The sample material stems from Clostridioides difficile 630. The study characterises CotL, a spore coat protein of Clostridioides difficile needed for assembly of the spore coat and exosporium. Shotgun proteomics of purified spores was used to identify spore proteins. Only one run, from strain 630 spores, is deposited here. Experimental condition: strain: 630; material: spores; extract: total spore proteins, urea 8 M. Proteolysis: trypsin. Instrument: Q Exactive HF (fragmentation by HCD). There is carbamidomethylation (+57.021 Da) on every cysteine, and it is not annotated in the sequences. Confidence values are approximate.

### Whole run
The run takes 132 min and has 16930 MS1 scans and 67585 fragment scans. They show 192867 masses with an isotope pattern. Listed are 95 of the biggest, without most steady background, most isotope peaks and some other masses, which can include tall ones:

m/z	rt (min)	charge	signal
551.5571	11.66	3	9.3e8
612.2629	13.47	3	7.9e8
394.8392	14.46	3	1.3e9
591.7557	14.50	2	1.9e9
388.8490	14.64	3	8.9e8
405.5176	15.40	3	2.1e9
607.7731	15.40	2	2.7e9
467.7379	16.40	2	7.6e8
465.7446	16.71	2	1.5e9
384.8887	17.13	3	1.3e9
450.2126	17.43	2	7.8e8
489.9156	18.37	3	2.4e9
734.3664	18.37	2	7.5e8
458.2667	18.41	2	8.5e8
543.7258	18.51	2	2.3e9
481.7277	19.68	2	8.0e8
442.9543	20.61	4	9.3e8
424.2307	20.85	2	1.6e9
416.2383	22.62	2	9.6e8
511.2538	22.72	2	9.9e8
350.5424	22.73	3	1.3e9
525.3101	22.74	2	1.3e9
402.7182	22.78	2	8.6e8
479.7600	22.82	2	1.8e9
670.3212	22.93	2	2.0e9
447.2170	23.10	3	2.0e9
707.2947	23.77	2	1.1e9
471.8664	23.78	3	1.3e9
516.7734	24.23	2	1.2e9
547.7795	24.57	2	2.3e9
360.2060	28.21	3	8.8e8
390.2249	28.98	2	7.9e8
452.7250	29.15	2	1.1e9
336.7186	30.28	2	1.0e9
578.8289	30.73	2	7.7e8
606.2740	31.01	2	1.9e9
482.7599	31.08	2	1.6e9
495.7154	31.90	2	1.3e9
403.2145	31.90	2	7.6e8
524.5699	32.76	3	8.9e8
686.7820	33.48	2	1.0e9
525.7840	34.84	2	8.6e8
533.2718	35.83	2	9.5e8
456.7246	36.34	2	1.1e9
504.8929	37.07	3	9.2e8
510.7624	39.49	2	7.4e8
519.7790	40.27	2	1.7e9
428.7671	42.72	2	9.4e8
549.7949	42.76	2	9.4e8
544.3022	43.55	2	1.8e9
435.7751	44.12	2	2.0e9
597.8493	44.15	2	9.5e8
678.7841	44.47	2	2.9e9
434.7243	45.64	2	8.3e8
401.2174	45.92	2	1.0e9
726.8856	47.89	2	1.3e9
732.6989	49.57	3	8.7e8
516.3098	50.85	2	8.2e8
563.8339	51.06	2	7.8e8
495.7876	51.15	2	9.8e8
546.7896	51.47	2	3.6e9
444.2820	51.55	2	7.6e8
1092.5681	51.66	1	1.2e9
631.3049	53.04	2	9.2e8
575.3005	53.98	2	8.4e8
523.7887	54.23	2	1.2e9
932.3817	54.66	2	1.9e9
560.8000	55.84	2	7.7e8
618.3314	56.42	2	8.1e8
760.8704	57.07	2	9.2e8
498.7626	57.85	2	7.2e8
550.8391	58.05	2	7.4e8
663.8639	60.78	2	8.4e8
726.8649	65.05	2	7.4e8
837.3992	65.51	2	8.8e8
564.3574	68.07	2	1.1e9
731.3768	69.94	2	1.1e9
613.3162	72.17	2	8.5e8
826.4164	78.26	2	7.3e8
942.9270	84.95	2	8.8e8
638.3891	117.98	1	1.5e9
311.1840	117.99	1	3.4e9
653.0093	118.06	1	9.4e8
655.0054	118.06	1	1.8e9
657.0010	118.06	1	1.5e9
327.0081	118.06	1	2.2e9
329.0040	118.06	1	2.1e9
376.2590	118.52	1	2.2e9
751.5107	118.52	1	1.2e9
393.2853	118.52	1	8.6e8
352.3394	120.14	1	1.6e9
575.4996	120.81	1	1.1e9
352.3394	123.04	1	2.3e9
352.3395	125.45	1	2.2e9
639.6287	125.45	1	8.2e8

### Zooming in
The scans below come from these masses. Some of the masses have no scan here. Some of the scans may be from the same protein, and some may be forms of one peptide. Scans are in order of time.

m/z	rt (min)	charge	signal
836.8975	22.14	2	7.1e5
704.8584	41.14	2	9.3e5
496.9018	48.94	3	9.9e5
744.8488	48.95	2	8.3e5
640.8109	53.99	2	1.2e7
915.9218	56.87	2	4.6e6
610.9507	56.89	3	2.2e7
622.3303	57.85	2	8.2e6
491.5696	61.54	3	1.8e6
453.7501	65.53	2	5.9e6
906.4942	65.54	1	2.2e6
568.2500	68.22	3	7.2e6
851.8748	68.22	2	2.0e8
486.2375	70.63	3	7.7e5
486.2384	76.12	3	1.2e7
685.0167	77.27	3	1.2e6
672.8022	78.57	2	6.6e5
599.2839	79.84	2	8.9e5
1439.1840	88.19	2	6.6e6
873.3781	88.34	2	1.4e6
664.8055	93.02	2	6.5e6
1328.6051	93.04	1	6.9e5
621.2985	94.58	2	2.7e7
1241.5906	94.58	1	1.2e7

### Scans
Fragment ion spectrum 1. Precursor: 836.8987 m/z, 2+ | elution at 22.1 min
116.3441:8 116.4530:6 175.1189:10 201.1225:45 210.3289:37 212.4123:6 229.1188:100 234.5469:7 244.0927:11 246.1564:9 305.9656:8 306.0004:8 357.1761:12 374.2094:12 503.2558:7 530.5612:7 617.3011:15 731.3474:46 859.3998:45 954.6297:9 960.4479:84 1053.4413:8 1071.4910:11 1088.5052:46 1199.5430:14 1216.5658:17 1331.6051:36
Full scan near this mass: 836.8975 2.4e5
What each peak is: [(175.1189, "y1"), (246.1564, "y2"), (374.2094, "y3"), (503.2558, "y4"), (617.3011, "y5"), (731.3474, "y6"), (859.3998, "y7"), (960.4479, "y8"), (1088.5052, "y9"), (1216.5658, "y10"), (1331.6051, "y11"), (229.1188, "b2"), (1071.4910, "y9-NH3"), (1199.5430, "y10-NH3"), (201.1225, "a2"), (244.0927, "internal DQ"), (357.1761, "internal IDQ")]
Potential peptides:
1) VEIDQQTQNNEQAR - 99%
Source protein: (R)-2-hydroxyisocaproyl-CoA dehydratase beta subunit (hadC, Q5U923)

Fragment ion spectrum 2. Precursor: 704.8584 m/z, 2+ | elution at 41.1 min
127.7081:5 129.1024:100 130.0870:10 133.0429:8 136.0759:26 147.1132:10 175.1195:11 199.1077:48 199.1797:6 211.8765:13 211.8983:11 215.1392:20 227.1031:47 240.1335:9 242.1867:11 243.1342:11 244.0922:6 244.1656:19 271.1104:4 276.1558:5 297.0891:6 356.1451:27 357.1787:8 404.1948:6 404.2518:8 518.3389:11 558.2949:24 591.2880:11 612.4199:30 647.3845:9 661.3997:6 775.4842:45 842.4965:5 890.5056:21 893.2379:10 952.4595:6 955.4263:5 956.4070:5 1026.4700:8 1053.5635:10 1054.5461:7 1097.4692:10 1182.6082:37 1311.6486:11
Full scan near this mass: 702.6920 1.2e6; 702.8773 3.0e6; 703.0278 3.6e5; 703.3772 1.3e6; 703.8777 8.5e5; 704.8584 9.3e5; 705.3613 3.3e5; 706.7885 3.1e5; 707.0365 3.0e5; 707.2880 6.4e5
What each peak is: [(147.1132, "y1"), (612.4199, "y5"), (775.4842, "y6"), (890.5056, "y7"), (1053.5635, "y8"), (1182.6082, "y9"), (1311.6486, "y10"), (227.1031, "b2"), (356.1451, "b3"), (129.1024, "y1-H2O"), (130.0870, "y1-NH3"), (199.1077, "a2"), (136.0759, "immonium Y")]
Potential peptides:
1) PEEYDYPLVRK - 99%
Source protein: (R)-2-hydroxyisocaproyl-CoA dehydratase beta subunit (hadC, Q5U923)

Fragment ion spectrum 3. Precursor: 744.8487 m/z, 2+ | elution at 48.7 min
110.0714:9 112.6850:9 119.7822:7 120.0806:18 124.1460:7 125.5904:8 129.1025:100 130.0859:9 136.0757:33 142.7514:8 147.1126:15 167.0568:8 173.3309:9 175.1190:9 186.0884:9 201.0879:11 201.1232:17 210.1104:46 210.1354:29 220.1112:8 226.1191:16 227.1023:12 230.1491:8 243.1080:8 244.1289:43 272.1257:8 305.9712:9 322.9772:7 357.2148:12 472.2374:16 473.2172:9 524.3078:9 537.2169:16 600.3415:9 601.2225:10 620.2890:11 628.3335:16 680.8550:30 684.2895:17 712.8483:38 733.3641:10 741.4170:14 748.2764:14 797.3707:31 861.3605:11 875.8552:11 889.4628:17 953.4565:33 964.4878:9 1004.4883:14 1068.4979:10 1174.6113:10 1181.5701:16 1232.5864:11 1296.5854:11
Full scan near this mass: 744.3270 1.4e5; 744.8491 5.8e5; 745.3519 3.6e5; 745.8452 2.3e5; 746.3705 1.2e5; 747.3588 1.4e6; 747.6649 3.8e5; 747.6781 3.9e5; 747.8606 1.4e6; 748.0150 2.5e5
What each peak is: [(147.1126, "y1"), (601.2225, "y4"), (748.2764, "y5"), (861.3605, "y6"), (244.1289, "b2"), (357.2148, "b3"), (472.2374, "b4"), (628.3335, "b6"), (741.4170, "b7"), (129.1025, "y1-H2O"), (130.0859, "y1-NH3"), (230.1491, "y2-CH4SO"), (537.2169, "y4-CH4SO"), (797.3707, "y6-CH4SO"), (953.4565, "y8-CH4SO"), (1181.5701, "y10-CH4SO"), (226.1191, "b2-H2O"), (227.1023, "b2-NH3"), (712.8483, "precursor-CH4SO++"), (272.1257, "internal DGV"), (120.0806, "immonium F")]
Potential peptides:
1) KDIDGVIFCM[+15.9949]M[+15.9949]K - 99%
Source protein: (R)-2-hydroxyisocaproyl-CoA dehydratase beta subunit (hadC, Q5U923)

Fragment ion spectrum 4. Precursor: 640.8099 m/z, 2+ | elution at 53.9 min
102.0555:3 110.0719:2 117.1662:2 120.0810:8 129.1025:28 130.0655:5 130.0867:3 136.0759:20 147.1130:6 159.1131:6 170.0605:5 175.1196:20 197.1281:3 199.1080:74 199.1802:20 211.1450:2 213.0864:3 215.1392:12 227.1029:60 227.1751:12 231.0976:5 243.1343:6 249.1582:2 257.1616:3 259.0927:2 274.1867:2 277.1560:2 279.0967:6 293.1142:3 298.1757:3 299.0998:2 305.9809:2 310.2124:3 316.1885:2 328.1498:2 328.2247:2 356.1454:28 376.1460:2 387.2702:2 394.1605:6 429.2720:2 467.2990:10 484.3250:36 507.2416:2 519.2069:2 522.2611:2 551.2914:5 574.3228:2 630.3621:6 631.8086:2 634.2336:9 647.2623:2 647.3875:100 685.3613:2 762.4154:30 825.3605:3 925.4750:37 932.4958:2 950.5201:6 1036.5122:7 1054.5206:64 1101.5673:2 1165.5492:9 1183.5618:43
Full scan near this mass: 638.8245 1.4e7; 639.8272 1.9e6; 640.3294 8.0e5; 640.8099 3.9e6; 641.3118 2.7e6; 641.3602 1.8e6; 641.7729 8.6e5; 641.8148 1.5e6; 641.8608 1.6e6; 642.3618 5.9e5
Compared with scan 2, this peptide measures about 128.10 Da lighter. Shared peaks include scan 2's b2 and b3. Moved by the same mass: that scan's y5 to 484.3250 (y4 here), y6 to 647.3875 (y5 here), y7 to 762.4154 (y6 here), y8 to 925.4750 (y7 here), y9 to 1054.5206 (y8 here).
What each peak is: [(175.1196, "y1"), (274.1867, "y2"), (387.2702, "y3"), (484.3250, "y4"), (647.3875, "y5"), (762.4154, "y6"), (925.4750, "y7"), (1054.5206, "y8"), (1183.5618, "y9"), (227.1029, "b2"), (356.1454, "b3"), (519.2069, "b4"), (634.2336, "b5"), (257.1616, "y2-NH3"), (467.2990, "y4-NH3"), (630.3621, "y5-NH3"), (1036.5122, "y8-H2O"), (1165.5492, "y9-H2O"), (199.1080, "a2"), (328.1498, "a3"), (631.8086, "precursor-H2O++"), (211.1450, "internal PL"), (231.0976, "internal EE-CO"), (259.0927, "internal EE"), (279.0967, "internal YD"), (293.1142, "internal EY"), (310.2124, "internal PLV"), (102.0555, "immonium E"), (136.0759, "immonium Y")]
Potential peptides:
1) PEEYDYPLVR - 99%
Source protein: (R)-2-hydroxyisocaproyl-CoA dehydratase beta subunit (hadC, Q5U923)

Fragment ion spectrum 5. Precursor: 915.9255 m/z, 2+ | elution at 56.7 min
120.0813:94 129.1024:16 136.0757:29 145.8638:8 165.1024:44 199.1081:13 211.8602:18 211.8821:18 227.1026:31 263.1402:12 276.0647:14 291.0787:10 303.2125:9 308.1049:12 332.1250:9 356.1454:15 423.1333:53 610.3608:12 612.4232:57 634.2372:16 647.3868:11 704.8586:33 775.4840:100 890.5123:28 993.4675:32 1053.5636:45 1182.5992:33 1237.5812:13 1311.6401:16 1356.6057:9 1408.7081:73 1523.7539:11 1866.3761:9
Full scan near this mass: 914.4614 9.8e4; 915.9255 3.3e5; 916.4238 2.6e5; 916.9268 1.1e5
Relative to scan 2, the neutral mass is about 422.13 Da heavier. Recurring here: that scan's y5, y6, y7, y8, y9 and y10.
What each peak is: [(303.2125, "y2"), (612.4232, "y5"), (775.4840, "y6"), (890.5123, "y7"), (1053.5636, "y8"), (1182.5992, "y9"), (1311.6401, "y10"), (1408.7081, "y11"), (704.8586, "y11++"), (1523.7539, "y12"), (308.1049, "b2"), (423.1333, "b3"), (129.1024, "y1-H2O"), (199.1081, "internal PE-CO"), (227.1026, "internal PE"), (276.0647, "internal CD"), (356.1454, "internal PEE"), (634.2372, "internal PEEYD"), (120.0813, "immonium F"), (136.0757, "immonium Y")]
Potential peptides:
1) FCDPEEYDYPLVRK - 99%
Source protein: (R)-2-hydroxyisocaproyl-CoA dehydratase beta subunit (hadC, Q5U923)

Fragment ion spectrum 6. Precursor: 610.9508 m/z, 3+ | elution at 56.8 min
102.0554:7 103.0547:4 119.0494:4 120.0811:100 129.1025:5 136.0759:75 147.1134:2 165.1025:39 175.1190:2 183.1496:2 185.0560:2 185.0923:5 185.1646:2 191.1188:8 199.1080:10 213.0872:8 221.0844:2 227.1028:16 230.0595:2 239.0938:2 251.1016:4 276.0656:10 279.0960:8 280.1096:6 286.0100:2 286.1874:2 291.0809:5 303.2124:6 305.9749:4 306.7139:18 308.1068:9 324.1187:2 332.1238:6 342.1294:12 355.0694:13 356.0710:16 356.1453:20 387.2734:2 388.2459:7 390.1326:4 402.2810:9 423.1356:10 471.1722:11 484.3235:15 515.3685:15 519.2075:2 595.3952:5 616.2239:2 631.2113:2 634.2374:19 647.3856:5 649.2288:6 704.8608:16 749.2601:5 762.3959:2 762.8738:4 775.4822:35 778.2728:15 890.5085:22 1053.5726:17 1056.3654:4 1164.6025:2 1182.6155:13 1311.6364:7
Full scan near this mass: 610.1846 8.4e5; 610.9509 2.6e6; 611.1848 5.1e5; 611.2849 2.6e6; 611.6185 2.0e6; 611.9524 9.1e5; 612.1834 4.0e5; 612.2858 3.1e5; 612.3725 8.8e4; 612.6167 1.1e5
Same neutral mass as scan 5, in a different charge state and at about the same time. The peaks in common include scan 5's b2, b3, y2, y6, y7, y8, y9 and y11++.
What each peak is: [(147.1134, "y1"), (303.2124, "y2"), (402.2810, "y3"), (515.3685, "y4"), (306.7139, "y5++"), (775.4822, "y6"), (388.2459, "y6++"), (890.5085, "y7"), (1053.5726, "y8"), (1182.6155, "y9"), (704.8608, "y11++"), (308.1068, "b2"), (423.1356, "b3"), (649.2288, "b5"), (778.2728, "b6"), (1056.3654, "b8"), (129.1025, "y1-H2O"), (286.1874, "y2-NH3"), (595.3952, "y5-NH3"), (1164.6025, "y9-H2O"), (631.2113, "b5-H2O"), (280.1096, "a2"), (185.0923, "internal DP-CO"), (199.1080, "internal PE-CO"), (213.0872, "internal DP"), (227.1028, "internal PE"), (251.1016, "internal YD-CO"), (276.0656, "internal CD"), (279.0960, "internal YD"), (324.1187, "internal DPE-H2O"), (342.1294, "internal DPE"), (356.1453, "internal PEE"), (471.1722, "internal DPEE"), (519.2075, "internal PEEY"), (634.2374, "internal PEEYD"), (102.0554, "immonium E"), (120.0811, "immonium F"), (136.0759, "immonium Y")]
Potential peptides:
1) FCDPEEYDYPLVRK - 99%
Source protein: (R)-2-hydroxyisocaproyl-CoA dehydratase beta subunit (hadC, Q5U923)

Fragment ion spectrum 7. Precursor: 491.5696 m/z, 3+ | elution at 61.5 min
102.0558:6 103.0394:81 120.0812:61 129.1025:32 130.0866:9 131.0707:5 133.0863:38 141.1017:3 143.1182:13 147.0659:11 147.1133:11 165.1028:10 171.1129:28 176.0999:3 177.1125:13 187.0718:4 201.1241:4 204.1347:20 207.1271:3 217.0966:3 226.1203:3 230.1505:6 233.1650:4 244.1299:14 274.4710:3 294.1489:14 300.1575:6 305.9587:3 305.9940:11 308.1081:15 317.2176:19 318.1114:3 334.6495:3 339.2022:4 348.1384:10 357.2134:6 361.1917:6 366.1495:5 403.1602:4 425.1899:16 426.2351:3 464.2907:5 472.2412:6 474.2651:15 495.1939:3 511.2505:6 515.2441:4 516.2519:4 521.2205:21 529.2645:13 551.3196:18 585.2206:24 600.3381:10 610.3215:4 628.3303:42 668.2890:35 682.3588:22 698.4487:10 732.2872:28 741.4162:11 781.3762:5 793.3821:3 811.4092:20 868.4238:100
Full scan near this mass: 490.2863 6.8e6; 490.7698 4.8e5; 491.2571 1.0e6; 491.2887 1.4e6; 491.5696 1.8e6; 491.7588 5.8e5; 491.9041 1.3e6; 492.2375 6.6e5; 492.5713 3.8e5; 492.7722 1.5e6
Against scan 3, the neutral mass is about 16.00 Da lighter. The peaks in common include scan 3's b2, b3, b4, b6, b7 and y1. Moved by the same mass: scan 3's y4 to 585.2206, y5 to 732.2872.
What each peak is: [(147.1133, "y1"), (294.1489, "y2"), (425.1899, "y3"), (585.2206, "y4"), (732.2872, "y5"), (244.1299, "b2"), (357.2134, "b3"), (472.2412, "b4"), (529.2645, "b5"), (628.3303, "b6"), (741.4162, "b7"), (129.1025, "y1-H2O"), (130.0866, "y1-NH3"), (230.1505, "y2-CH4SO"), (361.1917, "y3-CH4SO"), (521.2205, "y4-CH4SO"), (668.2890, "y5-CH4SO"), (781.3762, "y6-CH4SO"), (226.1203, "b2-H2O"), (339.2022, "b3-H2O"), (511.2505, "b5-H2O"), (610.3215, "b6-H2O"), (516.2519, "b9-NH3++"), (600.3381, "a6"), (120.0812, "immonium F")]
Potential peptides:
1) KDIDGVIFCMM[+15.9949]K - 95%
Source protein: (R)-2-hydroxyisocaproyl-CoA dehydratase beta subunit (hadC, Q5U923)

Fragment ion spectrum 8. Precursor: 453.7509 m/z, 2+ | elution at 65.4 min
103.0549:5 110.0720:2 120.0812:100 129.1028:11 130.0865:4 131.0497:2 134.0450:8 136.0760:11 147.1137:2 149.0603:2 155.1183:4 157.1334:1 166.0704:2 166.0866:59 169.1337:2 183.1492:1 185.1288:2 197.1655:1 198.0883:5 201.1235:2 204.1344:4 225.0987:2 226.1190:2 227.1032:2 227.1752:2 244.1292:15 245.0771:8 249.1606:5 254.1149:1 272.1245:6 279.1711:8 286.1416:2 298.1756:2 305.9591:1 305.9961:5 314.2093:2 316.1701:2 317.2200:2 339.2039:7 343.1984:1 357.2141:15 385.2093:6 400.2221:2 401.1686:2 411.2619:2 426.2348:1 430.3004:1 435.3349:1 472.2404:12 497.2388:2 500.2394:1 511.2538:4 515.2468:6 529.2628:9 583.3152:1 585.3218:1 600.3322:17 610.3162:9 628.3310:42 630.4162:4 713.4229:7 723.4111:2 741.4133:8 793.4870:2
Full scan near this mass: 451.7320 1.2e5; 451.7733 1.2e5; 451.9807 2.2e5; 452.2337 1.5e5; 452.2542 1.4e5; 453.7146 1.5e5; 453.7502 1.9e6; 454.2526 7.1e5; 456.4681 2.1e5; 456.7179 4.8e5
Against scan 7, this peptide measures about 566.20 Da lighter. The peaks in common include scan 7's b2, b3, b4, b5, b6 and b7. Shifted by that mass: that scan's y5 to 166.0866 (y1 here).
What each peak is: [(166.0866, "y1"), (279.1711, "y2"), (244.1292, "b2"), (357.2141, "b3"), (472.2404, "b4"), (529.2628, "b5"), (628.3310, "b6"), (741.4133, "b7"), (226.1190, "b2-H2O"), (227.1032, "b2-NH3"), (339.2039, "b3-H2O"), (511.2538, "b5-H2O"), (610.3162, "b6-H2O"), (723.4111, "b7-H2O"), (600.3322, "a6"), (713.4229, "a7"), (272.1245, "internal DGV"), (286.1416, "internal IDG"), (385.2093, "internal IDGV"), (401.1686, "internal DIDG"), (120.0812, "immonium F")]
Potential peptides:
1) KDIDGVIF - 99%
Source protein: (R)-2-hydroxyisocaproyl-CoA dehydratase beta subunit (hadC, Q5U923)

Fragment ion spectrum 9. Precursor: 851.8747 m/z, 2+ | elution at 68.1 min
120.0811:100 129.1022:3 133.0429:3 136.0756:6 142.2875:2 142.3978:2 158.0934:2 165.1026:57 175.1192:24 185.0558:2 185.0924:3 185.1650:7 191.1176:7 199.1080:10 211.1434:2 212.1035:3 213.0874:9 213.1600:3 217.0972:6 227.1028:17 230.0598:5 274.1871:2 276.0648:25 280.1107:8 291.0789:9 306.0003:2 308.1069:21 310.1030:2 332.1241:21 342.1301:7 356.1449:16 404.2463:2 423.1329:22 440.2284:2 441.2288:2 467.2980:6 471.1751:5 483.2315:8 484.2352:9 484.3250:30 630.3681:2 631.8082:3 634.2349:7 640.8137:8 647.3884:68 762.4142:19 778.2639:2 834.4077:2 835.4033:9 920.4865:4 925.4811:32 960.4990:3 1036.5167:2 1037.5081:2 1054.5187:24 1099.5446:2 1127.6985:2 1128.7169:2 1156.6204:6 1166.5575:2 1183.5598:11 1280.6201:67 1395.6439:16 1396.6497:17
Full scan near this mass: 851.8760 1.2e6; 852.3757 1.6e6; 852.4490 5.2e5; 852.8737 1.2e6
Against scan 6, the neutral mass is about 128.10 Da lighter. Recurring here: that scan's b2, b3 and b6. Shifted by that mass: scan 6's y2 to 175.1192 (y1 here), y3 to 274.1871 (y2 here), y6 to 647.3884 (y5 here), y7 to 762.4142 (y6 here), y8 to 925.4811 (y7 here).
What each peak is: [(175.1192, "y1"), (274.1871, "y2"), (484.3250, "y4"), (647.3884, "y5"), (762.4142, "y6"), (925.4811, "y7"), (1054.5187, "y8"), (1183.5598, "y9"), (1280.6201, "y10"), (640.8137, "y10++"), (1395.6439, "y11"), (308.1069, "b2"), (423.1329, "b3"), (778.2639, "b6"), (158.0934, "y1-NH3"), (467.2980, "y4-NH3"), (630.3681, "y5-NH3"), (1036.5167, "y8-H2O"), (1037.5081, "y8-NH3"), (631.8082, "y10-H2O++"), (280.1107, "a2"), (185.0924, "internal DP-CO"), (185.1650, "internal LV-CO"), (199.1080, "internal PE-CO"), (211.1434, "internal PL"), (213.0874, "internal DP"), (213.1600, "internal LV"), (227.1028, "internal PE"), (276.0648, "internal CD"), (342.1301, "internal DPE"), (356.1449, "internal PEE"), (471.1751, "internal DPEE"), (634.2349, "internal PEEYD"), (120.0811, "immonium F"), (133.0429, "immonium C(cam)"), (136.0756, "immonium Y"), (1396.6497, "y11 isotope")]
Potential peptides:
1) FCDPEEYDYPLVR - 99%
Source protein: (R)-2-hydroxyisocaproyl-CoA dehydratase beta subunit (hadC, Q5U923)

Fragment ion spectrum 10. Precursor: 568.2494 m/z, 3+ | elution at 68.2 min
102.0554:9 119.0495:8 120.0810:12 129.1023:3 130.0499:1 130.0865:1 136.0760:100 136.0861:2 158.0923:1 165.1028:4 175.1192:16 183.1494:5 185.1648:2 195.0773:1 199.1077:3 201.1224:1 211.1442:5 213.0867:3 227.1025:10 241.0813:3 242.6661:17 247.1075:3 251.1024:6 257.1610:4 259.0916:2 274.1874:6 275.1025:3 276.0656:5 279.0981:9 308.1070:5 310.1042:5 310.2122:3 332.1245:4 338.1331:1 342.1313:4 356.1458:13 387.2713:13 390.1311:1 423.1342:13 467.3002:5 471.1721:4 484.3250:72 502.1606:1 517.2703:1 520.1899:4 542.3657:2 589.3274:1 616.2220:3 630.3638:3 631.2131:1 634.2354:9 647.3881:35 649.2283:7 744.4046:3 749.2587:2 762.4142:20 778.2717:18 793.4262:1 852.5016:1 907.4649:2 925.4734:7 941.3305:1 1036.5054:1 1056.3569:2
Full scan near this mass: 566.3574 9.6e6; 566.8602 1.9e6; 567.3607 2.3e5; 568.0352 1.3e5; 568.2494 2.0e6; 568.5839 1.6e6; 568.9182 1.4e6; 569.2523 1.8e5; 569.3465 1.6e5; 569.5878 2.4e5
The same neutral mass as scan 9, at another charge and at about the same time. The peaks in common include scan 9's b3, b6, y1, y2, y4, y5, y6 and y7.
What each peak is: [(175.1192, "y1"), (274.1874, "y2"), (387.2713, "y3"), (484.3250, "y4"), (242.6661, "y4++"), (647.3881, "y5"), (762.4142, "y6"), (925.4734, "y7"), (308.1070, "b2"), (423.1342, "b3"), (520.1899, "b4"), (649.2283, "b5"), (778.2717, "b6"), (941.3305, "b7"), (1056.3569, "b8"), (158.0923, "y1-NH3"), (257.1610, "y2-NH3"), (467.3002, "y4-NH3"), (630.3638, "y5-NH3"), (744.4046, "y6-H2O"), (907.4649, "y7-H2O"), (1036.5054, "y8-H2O"), (631.2131, "b5-H2O"), (183.1494, "internal PL-CO"), (199.1077, "internal PE-CO"), (211.1442, "internal PL"), (213.0867, "internal DP"), (227.1025, "internal PE"), (241.0813, "internal EE-H2O"), (251.1024, "internal YD-CO"), (259.0916, "internal EE"), (276.0656, "internal CD"), (279.0981, "internal YD"), (310.2122, "internal PLV"), (338.1331, "internal PEE-H2O"), (342.1313, "internal DPE"), (356.1458, "internal PEE"), (471.1721, "internal DPEE"), (502.1606, "internal CDPE"), (634.2354, "internal PEEYD"), (102.0554, "immonium E"), (120.0810, "immonium F"), (136.0760, "immonium Y")]
Potential peptides:
1) FCDPEEYDYPLVR - 99%
Source protein: (R)-2-hydroxyisocaproyl-CoA dehydratase beta subunit (hadC, Q5U923)

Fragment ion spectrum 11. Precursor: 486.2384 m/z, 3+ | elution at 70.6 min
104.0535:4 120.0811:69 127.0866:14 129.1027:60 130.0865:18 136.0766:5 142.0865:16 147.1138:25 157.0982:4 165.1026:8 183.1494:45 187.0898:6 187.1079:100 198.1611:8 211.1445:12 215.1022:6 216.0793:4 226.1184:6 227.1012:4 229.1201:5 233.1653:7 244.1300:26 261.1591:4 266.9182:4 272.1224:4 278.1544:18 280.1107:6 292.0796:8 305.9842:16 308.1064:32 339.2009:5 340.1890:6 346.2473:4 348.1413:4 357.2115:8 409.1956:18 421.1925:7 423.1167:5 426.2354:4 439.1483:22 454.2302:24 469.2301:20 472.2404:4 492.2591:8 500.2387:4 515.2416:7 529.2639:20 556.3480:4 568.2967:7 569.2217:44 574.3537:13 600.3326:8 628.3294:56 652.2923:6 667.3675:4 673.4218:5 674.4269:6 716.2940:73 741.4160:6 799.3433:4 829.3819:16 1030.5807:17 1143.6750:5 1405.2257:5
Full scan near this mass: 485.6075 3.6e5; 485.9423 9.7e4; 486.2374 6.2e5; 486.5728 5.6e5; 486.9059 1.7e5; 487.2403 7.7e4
Compared with scan 7, this peptide measures about 15.99 Da lighter. Recurring here: that scan's b2, b3, b4, b5, b6, b7 and y1. Moved by the same mass: scan 7's y2 to 278.1544, y3 to 409.1956, y4 to 569.2217, y5 to 716.2940.
What each peak is: [(147.1138, "y1"), (278.1544, "y2"), (409.1956, "y3"), (569.2217, "y4"), (716.2940, "y5"), (829.3819, "y6"), (244.1300, "b2"), (357.2115, "b3"), (472.2404, "b4"), (529.2639, "b5"), (628.3294, "b6"), (741.4160, "b7"), (129.1027, "y1-H2O"), (130.0865, "y1-NH3"), (226.1184, "b2-H2O"), (227.1012, "b2-NH3"), (339.2009, "b3-H2O"), (340.1890, "b3-NH3"), (454.2302, "b4-H2O"), (600.3326, "a6"), (157.0982, "internal GV"), (229.1201, "internal DI"), (233.1653, "internal IF-CO"), (261.1591, "internal IF"), (272.1224, "internal DGV"), (280.1107, "internal FC-CO"), (292.0796, "internal CM"), (308.1064, "internal FC"), (421.1925, "internal IFC"), (423.1167, "internal CMM"), (439.1483, "internal FCM"), (104.0535, "immonium M"), (120.0811, "immonium F")]
Potential peptides:
1) KDIDGVIFCMMK - 99%
Source protein: (R)-2-hydroxyisocaproyl-CoA dehydratase beta subunit (hadC, Q5U923)

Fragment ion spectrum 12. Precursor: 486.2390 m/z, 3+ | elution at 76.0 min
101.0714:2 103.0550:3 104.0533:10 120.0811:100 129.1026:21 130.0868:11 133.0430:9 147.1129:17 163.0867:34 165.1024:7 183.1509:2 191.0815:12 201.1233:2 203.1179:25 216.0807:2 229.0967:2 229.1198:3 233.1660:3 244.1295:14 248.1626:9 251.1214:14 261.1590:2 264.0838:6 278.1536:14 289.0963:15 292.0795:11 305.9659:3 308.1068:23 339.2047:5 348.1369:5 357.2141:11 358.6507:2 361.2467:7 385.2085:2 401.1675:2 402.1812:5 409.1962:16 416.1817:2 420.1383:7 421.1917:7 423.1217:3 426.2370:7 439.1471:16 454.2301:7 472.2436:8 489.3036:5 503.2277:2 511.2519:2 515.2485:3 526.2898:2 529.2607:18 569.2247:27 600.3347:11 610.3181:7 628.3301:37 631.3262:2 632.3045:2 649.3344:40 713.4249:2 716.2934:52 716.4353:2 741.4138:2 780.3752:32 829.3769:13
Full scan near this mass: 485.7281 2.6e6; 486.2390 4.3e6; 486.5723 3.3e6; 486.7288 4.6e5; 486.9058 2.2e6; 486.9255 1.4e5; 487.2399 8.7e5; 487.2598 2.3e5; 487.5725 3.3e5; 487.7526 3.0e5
The same precursor as scan 11, but 5 min later. Recurring here: scan 11's b6, b7, y1, y2, y3, y4, y5 and y6.
What each peak is: [(147.1129, "y1"), (278.1536, "y2"), (409.1962, "y3"), (569.2247, "y4"), (716.2934, "y5"), (358.6507, "y5++"), (829.3769, "y6"), (244.1295, "b2"), (357.2141, "b3"), (472.2436, "b4"), (529.2607, "b5"), (628.3301, "b6"), (741.4138, "b7"), (129.1026, "y1-H2O"), (130.0868, "y1-NH3"), (339.2047, "b3-H2O"), (454.2301, "b4-H2O"), (511.2519, "b5-H2O"), (610.3181, "b6-H2O"), (600.3347, "a6"), (713.4249, "a7"), (201.1233, "internal DI-CO"), (229.1198, "internal DI"), (233.1660, "internal IF-CO"), (261.1590, "internal IF"), (264.0838, "internal CM-CO"), (292.0795, "internal CM"), (308.1068, "internal FC"), (385.2085, "internal IDGV"), (401.1675, "internal DIDG"), (421.1917, "internal IFC"), (423.1217, "internal CMM"), (439.1471, "internal FCM"), (104.0533, "immonium M"), (120.0811, "immonium F"), (133.0430, "immonium C(cam)")]
Potential peptides:
1) KDIDGVIFCMMK - 99%
Source protein: (R)-2-hydroxyisocaproyl-CoA dehydratase beta subunit (hadC, Q5U923)

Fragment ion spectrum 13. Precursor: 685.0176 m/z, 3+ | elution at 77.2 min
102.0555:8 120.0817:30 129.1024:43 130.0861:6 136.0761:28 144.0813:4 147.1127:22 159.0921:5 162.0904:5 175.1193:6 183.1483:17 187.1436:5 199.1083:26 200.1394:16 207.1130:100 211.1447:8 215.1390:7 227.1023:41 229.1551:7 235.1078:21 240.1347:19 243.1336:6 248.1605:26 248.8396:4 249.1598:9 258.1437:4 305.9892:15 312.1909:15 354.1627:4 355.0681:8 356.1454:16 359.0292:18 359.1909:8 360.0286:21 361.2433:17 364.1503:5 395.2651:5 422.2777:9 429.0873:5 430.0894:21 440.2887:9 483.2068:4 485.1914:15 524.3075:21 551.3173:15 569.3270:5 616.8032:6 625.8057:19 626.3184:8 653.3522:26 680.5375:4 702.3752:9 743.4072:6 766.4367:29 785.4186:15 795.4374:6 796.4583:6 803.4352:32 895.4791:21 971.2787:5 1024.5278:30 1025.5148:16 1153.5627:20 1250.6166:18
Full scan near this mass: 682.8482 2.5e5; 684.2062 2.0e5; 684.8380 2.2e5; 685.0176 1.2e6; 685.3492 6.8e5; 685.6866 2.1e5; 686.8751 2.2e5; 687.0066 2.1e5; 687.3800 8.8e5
What each peak is: [(147.1127, "y1"), (248.1605, "y2"), (361.2433, "y3"), (524.3075, "y4"), (653.3522, "y5"), (766.4367, "y6"), (895.4791, "y7"), (1024.5278, "y8"), (1153.5627, "y9"), (1250.6166, "y10"), (625.8057, "y10++"), (235.1078, "b2"), (364.1503, "b3"), (702.3752, "b6"), (803.4352, "b7"), (129.1024, "y1-H2O"), (130.0861, "y1-NH3"), (616.8032, "y10-H2O++"), (785.4186, "b7-H2O"), (207.1130, "a2"), (183.1483, "internal PL-CO"), (187.1436, "internal LT-CO"), (199.1083, "internal TP"), (211.1447, "internal PL"), (215.1390, "internal LT"), (227.1023, "internal PE"), (240.1347, "internal EK-H2O"), (243.1336, "internal EI"), (258.1437, "internal EK"), (312.1909, "internal PLT"), (356.1454, "internal PEE"), (440.2887, "internal KPLT"), (485.1914, "internal PEEE"), (102.0555, "immonium E"), (120.0817, "immonium F"), (136.0761, "immonium Y")]
Potential peptides:
1) SFEKPLTPEEEIEYLTK - 99%
Source protein: RNA polymerase sigma factor (sigK, X1W3M1)

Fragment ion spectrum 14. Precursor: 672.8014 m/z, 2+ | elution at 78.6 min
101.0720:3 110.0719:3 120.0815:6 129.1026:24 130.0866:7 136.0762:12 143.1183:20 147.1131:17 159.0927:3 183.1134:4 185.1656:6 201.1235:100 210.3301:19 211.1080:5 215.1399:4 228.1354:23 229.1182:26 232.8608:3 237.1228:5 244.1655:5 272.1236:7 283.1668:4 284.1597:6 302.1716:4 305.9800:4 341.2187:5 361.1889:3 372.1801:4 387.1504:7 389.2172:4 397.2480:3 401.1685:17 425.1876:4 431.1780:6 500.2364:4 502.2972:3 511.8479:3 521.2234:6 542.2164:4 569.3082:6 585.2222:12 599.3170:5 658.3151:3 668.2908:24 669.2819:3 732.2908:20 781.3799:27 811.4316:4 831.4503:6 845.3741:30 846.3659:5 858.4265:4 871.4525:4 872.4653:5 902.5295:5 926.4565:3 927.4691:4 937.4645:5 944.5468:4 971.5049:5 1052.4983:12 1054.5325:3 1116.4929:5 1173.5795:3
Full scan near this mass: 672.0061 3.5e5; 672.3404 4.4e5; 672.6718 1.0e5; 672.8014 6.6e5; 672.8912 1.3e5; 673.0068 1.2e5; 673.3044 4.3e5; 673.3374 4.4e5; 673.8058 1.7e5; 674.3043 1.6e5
Relative to scan 7, this peptide measures about 128.10 Da lighter. Shared peaks include that scan's y1, y3, y4 and y5. Moved by the same mass: scan 7's b3 to 229.1182 (b2 here), b5 to 401.1685 (b4 here), b6 to 500.2364 (b5 here).
What each peak is: [(147.1131, "y1"), (425.1876, "y3"), (585.2222, "y4"), (732.2908, "y5"), (845.3741, "y6"), (1116.4929, "y9"), (229.1182, "b2"), (401.1685, "b4"), (500.2364, "b5"), (129.1026, "y1-H2O"), (130.0866, "y1-NH3"), (361.1889, "y3-CH4SO"), (521.2234, "y4-CH4SO"), (668.2908, "y5-CH4SO"), (781.3799, "y6-CH4SO"), (937.4645, "y8-CH4SO"), (1052.4983, "y9-CH4SO"), (211.1080, "b2-H2O"), (201.1235, "a2"), (272.1236, "internal DGV"), (120.0815, "immonium F")]
Potential peptides:
1) DIDGVIFCMM[+15.9949]K - 50%
2) DIDGVIFCM[+15.9949]MK - 45%
Source protein: (R)-2-hydroxyisocaproyl-CoA dehydratase beta subunit (hadC, Q5U923)
Probably mixed in: TSIVIDTILNQK (2+), giving b3 302.1716, y3 389.2172, y4 502.2972, y8 944.5468

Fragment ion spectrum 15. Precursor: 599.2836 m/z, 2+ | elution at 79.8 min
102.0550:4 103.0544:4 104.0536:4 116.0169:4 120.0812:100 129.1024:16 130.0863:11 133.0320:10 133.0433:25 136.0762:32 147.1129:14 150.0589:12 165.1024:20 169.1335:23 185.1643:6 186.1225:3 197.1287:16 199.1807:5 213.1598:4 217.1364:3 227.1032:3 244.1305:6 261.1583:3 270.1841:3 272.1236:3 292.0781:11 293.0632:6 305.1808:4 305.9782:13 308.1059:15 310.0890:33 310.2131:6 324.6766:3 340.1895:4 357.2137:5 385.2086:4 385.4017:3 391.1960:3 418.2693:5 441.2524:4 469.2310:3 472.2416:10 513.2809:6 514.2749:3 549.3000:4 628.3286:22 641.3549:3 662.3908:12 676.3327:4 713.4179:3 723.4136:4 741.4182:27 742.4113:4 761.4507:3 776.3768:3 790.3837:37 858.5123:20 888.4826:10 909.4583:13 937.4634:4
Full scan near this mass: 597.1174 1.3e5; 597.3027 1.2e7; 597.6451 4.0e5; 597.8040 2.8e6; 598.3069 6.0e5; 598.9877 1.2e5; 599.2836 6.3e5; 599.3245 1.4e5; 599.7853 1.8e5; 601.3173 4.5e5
Relative to scan 11, this peptide measures about 259.14 Da lighter. The peaks in common include that scan's b2, b3, b4, b6 and b7. Shifted by that mass: that scan's y3 to 150.0589 (y1 here), y4 to 310.0890 (y2 here).
What each peak is: [(150.0589, "y1"), (310.0890, "y2"), (244.1305, "b2"), (357.2137, "b3"), (472.2416, "b4"), (628.3286, "b6"), (741.4182, "b7"), (888.4826, "b8"), (292.0781, "y2-H2O"), (227.1032, "b2-NH3"), (340.1895, "b3-NH3"), (723.4136, "b7-H2O"), (713.4179, "a7"), (270.1841, "internal GVI"), (272.1236, "internal DGV"), (385.2086, "internal IDGV"), (104.0536, "immonium M"), (120.0812, "immonium F"), (133.0433, "immonium C(cam)")]
Potential peptides:
1) KDIDGVIFCM - 99%
Source protein: (R)-2-hydroxyisocaproyl-CoA dehydratase beta subunit (hadC, Q5U923)

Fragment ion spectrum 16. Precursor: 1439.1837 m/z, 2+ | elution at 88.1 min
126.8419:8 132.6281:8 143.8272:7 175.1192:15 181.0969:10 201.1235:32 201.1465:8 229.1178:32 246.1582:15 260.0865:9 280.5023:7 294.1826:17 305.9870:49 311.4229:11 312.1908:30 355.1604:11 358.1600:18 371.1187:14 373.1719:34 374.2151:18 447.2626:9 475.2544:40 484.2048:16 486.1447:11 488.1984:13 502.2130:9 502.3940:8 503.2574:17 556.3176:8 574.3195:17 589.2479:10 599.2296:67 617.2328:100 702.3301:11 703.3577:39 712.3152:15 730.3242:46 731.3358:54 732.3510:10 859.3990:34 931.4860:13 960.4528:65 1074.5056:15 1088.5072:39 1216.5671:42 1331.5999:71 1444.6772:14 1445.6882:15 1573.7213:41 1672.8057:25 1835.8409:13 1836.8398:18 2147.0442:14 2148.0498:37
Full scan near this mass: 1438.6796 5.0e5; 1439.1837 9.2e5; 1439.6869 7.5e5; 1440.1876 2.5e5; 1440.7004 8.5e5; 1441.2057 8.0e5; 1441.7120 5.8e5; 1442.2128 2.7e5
What each peak is: [(175.1192, "y1"), (246.1582, "y2"), (374.2151, "y3"), (503.2574, "y4"), (731.3358, "y6"), (859.3990, "y7"), (960.4528, "y8"), (1088.5072, "y9"), (1216.5671, "y10"), (1331.5999, "y11"), (1444.6772, "y12"), (1573.7213, "y13"), (1672.8057, "y14"), (1835.8409, "y15"), (2147.0442, "y18"), (229.1178, "b2"), (358.1600, "b3"), (617.2328, "b6"), (730.3242, "b7"), (599.2296, "b6-H2O"), (712.3152, "b7-H2O"), (201.1235, "a2"), (589.2479, "a6"), (702.3301, "a7"), (260.0865, "internal DSG"), (294.1826, "internal IPT-H2O"), (312.1908, "internal IPT"), (373.1719, "internal DSGI"), (475.2544, "internal PTLY"), (574.3195, "internal PTLYV"), (1445.6882, "y12 isotope"), (1836.8398, "y15 isotope"), (2148.0498, "y18 isotope")]
Potential peptides:
1) DIEDSGIPTLYVEIDQQTQNNEQAR via the M+1 peak - 99%
Source protein: (R)-2-hydroxyisocaproyl-CoA dehydratase beta subunit (hadC, Q5U923)

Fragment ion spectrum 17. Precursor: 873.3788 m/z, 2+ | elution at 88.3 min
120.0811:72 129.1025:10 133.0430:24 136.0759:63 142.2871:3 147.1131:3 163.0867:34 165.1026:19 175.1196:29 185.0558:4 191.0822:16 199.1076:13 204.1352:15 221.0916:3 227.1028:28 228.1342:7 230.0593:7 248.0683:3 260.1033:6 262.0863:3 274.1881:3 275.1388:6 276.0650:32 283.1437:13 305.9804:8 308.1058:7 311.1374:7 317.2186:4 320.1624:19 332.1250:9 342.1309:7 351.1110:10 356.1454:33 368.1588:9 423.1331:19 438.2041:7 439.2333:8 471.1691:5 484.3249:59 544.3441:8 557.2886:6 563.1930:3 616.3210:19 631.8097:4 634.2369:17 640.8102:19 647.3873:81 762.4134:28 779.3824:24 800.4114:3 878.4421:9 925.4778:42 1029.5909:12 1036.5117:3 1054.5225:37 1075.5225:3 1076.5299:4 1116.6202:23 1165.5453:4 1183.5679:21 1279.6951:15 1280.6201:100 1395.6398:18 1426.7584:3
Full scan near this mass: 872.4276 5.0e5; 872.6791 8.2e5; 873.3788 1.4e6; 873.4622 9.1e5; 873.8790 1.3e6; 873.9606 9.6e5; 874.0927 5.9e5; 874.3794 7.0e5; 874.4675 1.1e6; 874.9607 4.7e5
Relative to scan 9, this peptide measures about 43.01 Da heavier. Recurring here: scan 9's y5, y6, y7, y8, y9, y10, y10++ and y11. Moved by the same mass: scan 9's b2 to 351.1110.
What each peak is: [(175.1196, "y1"), (274.1881, "y2"), (484.3249, "y4"), (647.3873, "y5"), (762.4134, "y6"), (925.4778, "y7"), (1054.5225, "y8"), (1183.5679, "y9"), (1280.6201, "y10"), (640.8102, "y10++"), (1395.6398, "y11"), (191.0822, "b1"), (351.1110, "b2"), (563.1930, "b4"), (1036.5117, "y8-H2O"), (1165.5453, "y9-H2O"), (631.8097, "y10-H2O++"), (163.0867, "a1"), (199.1076, "internal PE-CO"), (227.1028, "internal PE"), (248.0683, "internal CD-CO"), (276.0650, "internal CD"), (342.1309, "internal DPE"), (356.1454, "internal PEE"), (634.2369, "internal PEEYD"), (120.0811, "immonium F"), (133.0430, "immonium C(cam)"), (136.0759, "immonium Y")]
Potential peptides:
1) [+43.0058]-FCDPEEYDYPLVR - 90%
Source protein: (R)-2-hydroxyisocaproyl-CoA dehydratase beta subunit (hadC, Q5U923)

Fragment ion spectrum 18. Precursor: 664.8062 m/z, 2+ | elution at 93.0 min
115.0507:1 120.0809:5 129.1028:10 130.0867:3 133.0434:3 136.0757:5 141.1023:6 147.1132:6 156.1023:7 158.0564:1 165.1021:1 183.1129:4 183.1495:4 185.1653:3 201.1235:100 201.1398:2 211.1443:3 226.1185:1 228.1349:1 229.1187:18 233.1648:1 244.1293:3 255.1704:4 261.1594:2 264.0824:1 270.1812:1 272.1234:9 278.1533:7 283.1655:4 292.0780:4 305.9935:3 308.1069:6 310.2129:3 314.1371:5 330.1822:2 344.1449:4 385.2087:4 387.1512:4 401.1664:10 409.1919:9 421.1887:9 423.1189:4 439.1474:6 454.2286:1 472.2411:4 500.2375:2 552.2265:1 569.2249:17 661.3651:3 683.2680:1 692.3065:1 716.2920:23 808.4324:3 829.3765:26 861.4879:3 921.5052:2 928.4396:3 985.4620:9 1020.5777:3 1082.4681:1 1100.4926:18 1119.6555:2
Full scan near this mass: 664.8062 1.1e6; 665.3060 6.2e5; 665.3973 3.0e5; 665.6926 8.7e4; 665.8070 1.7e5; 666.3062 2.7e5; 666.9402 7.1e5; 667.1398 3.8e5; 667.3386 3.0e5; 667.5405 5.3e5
Relative to scan 11, this peptide measures about 128.10 Da lighter. The peaks in common include scan 11's y1, y2, y3, y4, y5 and y6. Shifted by that mass: that scan's b3 to 229.1187 (b2 here), b4 to 344.1449 (b3 here), b5 to 401.1664 (b4 here), b6 to 500.2375 (b5 here).
What each peak is: [(147.1132, "y1"), (278.1533, "y2"), (409.1919, "y3"), (569.2249, "y4"), (716.2920, "y5"), (829.3765, "y6"), (928.4396, "y7"), (985.4620, "y8"), (1100.4926, "y9"), (229.1187, "b2"), (344.1449, "b3"), (401.1664, "b4"), (500.2375, "b5"), (129.1028, "y1-H2O"), (130.0867, "y1-NH3"), (201.1235, "a2"), (472.2411, "a5"), (233.1648, "internal IF-CO"), (261.1594, "internal IF"), (264.0824, "internal CM-CO"), (270.1812, "internal GVI"), (272.1234, "internal DGV"), (292.0780, "internal CM"), (308.1069, "internal FC"), (385.2087, "internal IDGV"), (421.1887, "internal IFC"), (423.1189, "internal CMM"), (439.1474, "internal FCM"), (552.2265, "internal IFCM"), (120.0809, "immonium F"), (133.0434, "immonium C(cam)")]
Potential peptides:
1) DIDGVIFCMMK - 99%
Source protein: (R)-2-hydroxyisocaproyl-CoA dehydratase beta subunit (hadC, Q5U923)

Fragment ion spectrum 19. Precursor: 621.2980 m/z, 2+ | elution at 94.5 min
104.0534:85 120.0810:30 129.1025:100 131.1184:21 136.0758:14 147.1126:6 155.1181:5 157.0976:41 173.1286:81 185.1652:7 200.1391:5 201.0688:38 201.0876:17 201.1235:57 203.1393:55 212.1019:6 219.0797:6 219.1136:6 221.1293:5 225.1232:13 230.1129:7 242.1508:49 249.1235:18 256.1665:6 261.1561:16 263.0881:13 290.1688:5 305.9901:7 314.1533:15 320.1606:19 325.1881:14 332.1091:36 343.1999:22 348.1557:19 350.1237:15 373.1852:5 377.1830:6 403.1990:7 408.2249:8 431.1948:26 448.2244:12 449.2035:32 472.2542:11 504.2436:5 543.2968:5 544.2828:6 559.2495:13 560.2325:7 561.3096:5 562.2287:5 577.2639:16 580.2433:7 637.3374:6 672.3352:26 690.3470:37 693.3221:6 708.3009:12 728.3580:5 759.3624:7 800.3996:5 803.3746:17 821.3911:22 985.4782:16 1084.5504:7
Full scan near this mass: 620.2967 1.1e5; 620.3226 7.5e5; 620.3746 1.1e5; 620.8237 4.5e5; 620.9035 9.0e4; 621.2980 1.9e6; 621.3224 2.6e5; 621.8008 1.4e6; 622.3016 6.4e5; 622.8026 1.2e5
What each peak is: [(203.1393, "y2"), (290.1688, "y3"), (242.1508, "b2"), (343.1999, "b3"), (561.3096, "b5"), (690.3470, "b6"), (821.3911, "b7"), (403.1990, "y4-H2O"), (225.1232, "b2-NH3"), (325.1881, "b3-H2O"), (472.2542, "b4-H2O"), (543.2968, "b5-H2O"), (544.2828, "b5-NH3"), (672.3352, "b6-H2O"), (803.3746, "b7-H2O"), (320.1606, "internal TFA"), (332.1091, "internal MMS-H2O"), (348.1557, "internal FAE"), (350.1237, "internal MMS"), (377.1830, "internal QTF"), (448.2244, "internal QTFA"), (449.2035, "internal TFAE"), (104.0534, "immonium M"), (120.0810, "immonium F")]
Potential peptides:
1) IQTFAEMMSLA - 99%
Source protein: (R)-2-hydroxyisocaproyl-CoA dehydratase beta subunit (hadC, Q5U923)

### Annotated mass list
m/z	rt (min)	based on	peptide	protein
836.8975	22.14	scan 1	VEIDQQTQNNEQAR	hadC
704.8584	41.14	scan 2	PEEYDYPLVRK	hadC
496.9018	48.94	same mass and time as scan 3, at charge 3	KDIDGVIFCM[+15.9949]M[+15.9949]K	hadC
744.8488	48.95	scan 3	KDIDGVIFCM[+15.9949]M[+15.9949]K	hadC
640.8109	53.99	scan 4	PEEYDYPLVR	hadC
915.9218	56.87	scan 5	FCDPEEYDYPLVRK	hadC
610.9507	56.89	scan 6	FCDPEEYDYPLVRK	hadC
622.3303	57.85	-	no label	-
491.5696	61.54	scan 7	KDIDGVIFCMM[+15.9949]K	hadC
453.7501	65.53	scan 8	KDIDGVIF	hadC
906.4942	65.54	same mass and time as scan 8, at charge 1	KDIDGVIF	hadC
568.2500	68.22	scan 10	FCDPEEYDYPLVR	hadC
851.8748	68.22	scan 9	FCDPEEYDYPLVR	hadC
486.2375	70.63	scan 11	KDIDGVIFCMMK	hadC
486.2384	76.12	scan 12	KDIDGVIFCMMK	hadC
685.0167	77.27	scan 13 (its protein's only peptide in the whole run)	SFEKPLTPEEEIEYLTK	sigK (rests on one peptide)
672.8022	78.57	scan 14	DIDGVIFCMM[+15.9949]K (site uncertain)	hadC
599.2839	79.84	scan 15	KDIDGVIFCM	hadC
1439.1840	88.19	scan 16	DIEDSGIPTLYVEIDQQTQNNEQAR via the M+1 peak	hadC
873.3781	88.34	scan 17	[+43.0058]-FCDPEEYDYPLVR	hadC
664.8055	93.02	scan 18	DIDGVIFCMMK	hadC
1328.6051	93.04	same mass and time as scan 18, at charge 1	DIDGVIFCMMK	hadC
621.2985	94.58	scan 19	IQTFAEMMSLA	hadC
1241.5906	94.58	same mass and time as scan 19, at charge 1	IQTFAEMMSLA	hadC

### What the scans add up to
- Scans 1, 2, 3, 4, 5, 6, 7, 8, 9, 10, 11, 12, 14, 15, 16, 17, 18 and 19: 11 peptides of (R)-2-hydroxyisocaproyl-CoA dehydratase beta subunit (hadC, Q5U923). These scans cover residues 312-362 and 365-375 of its 375 residues.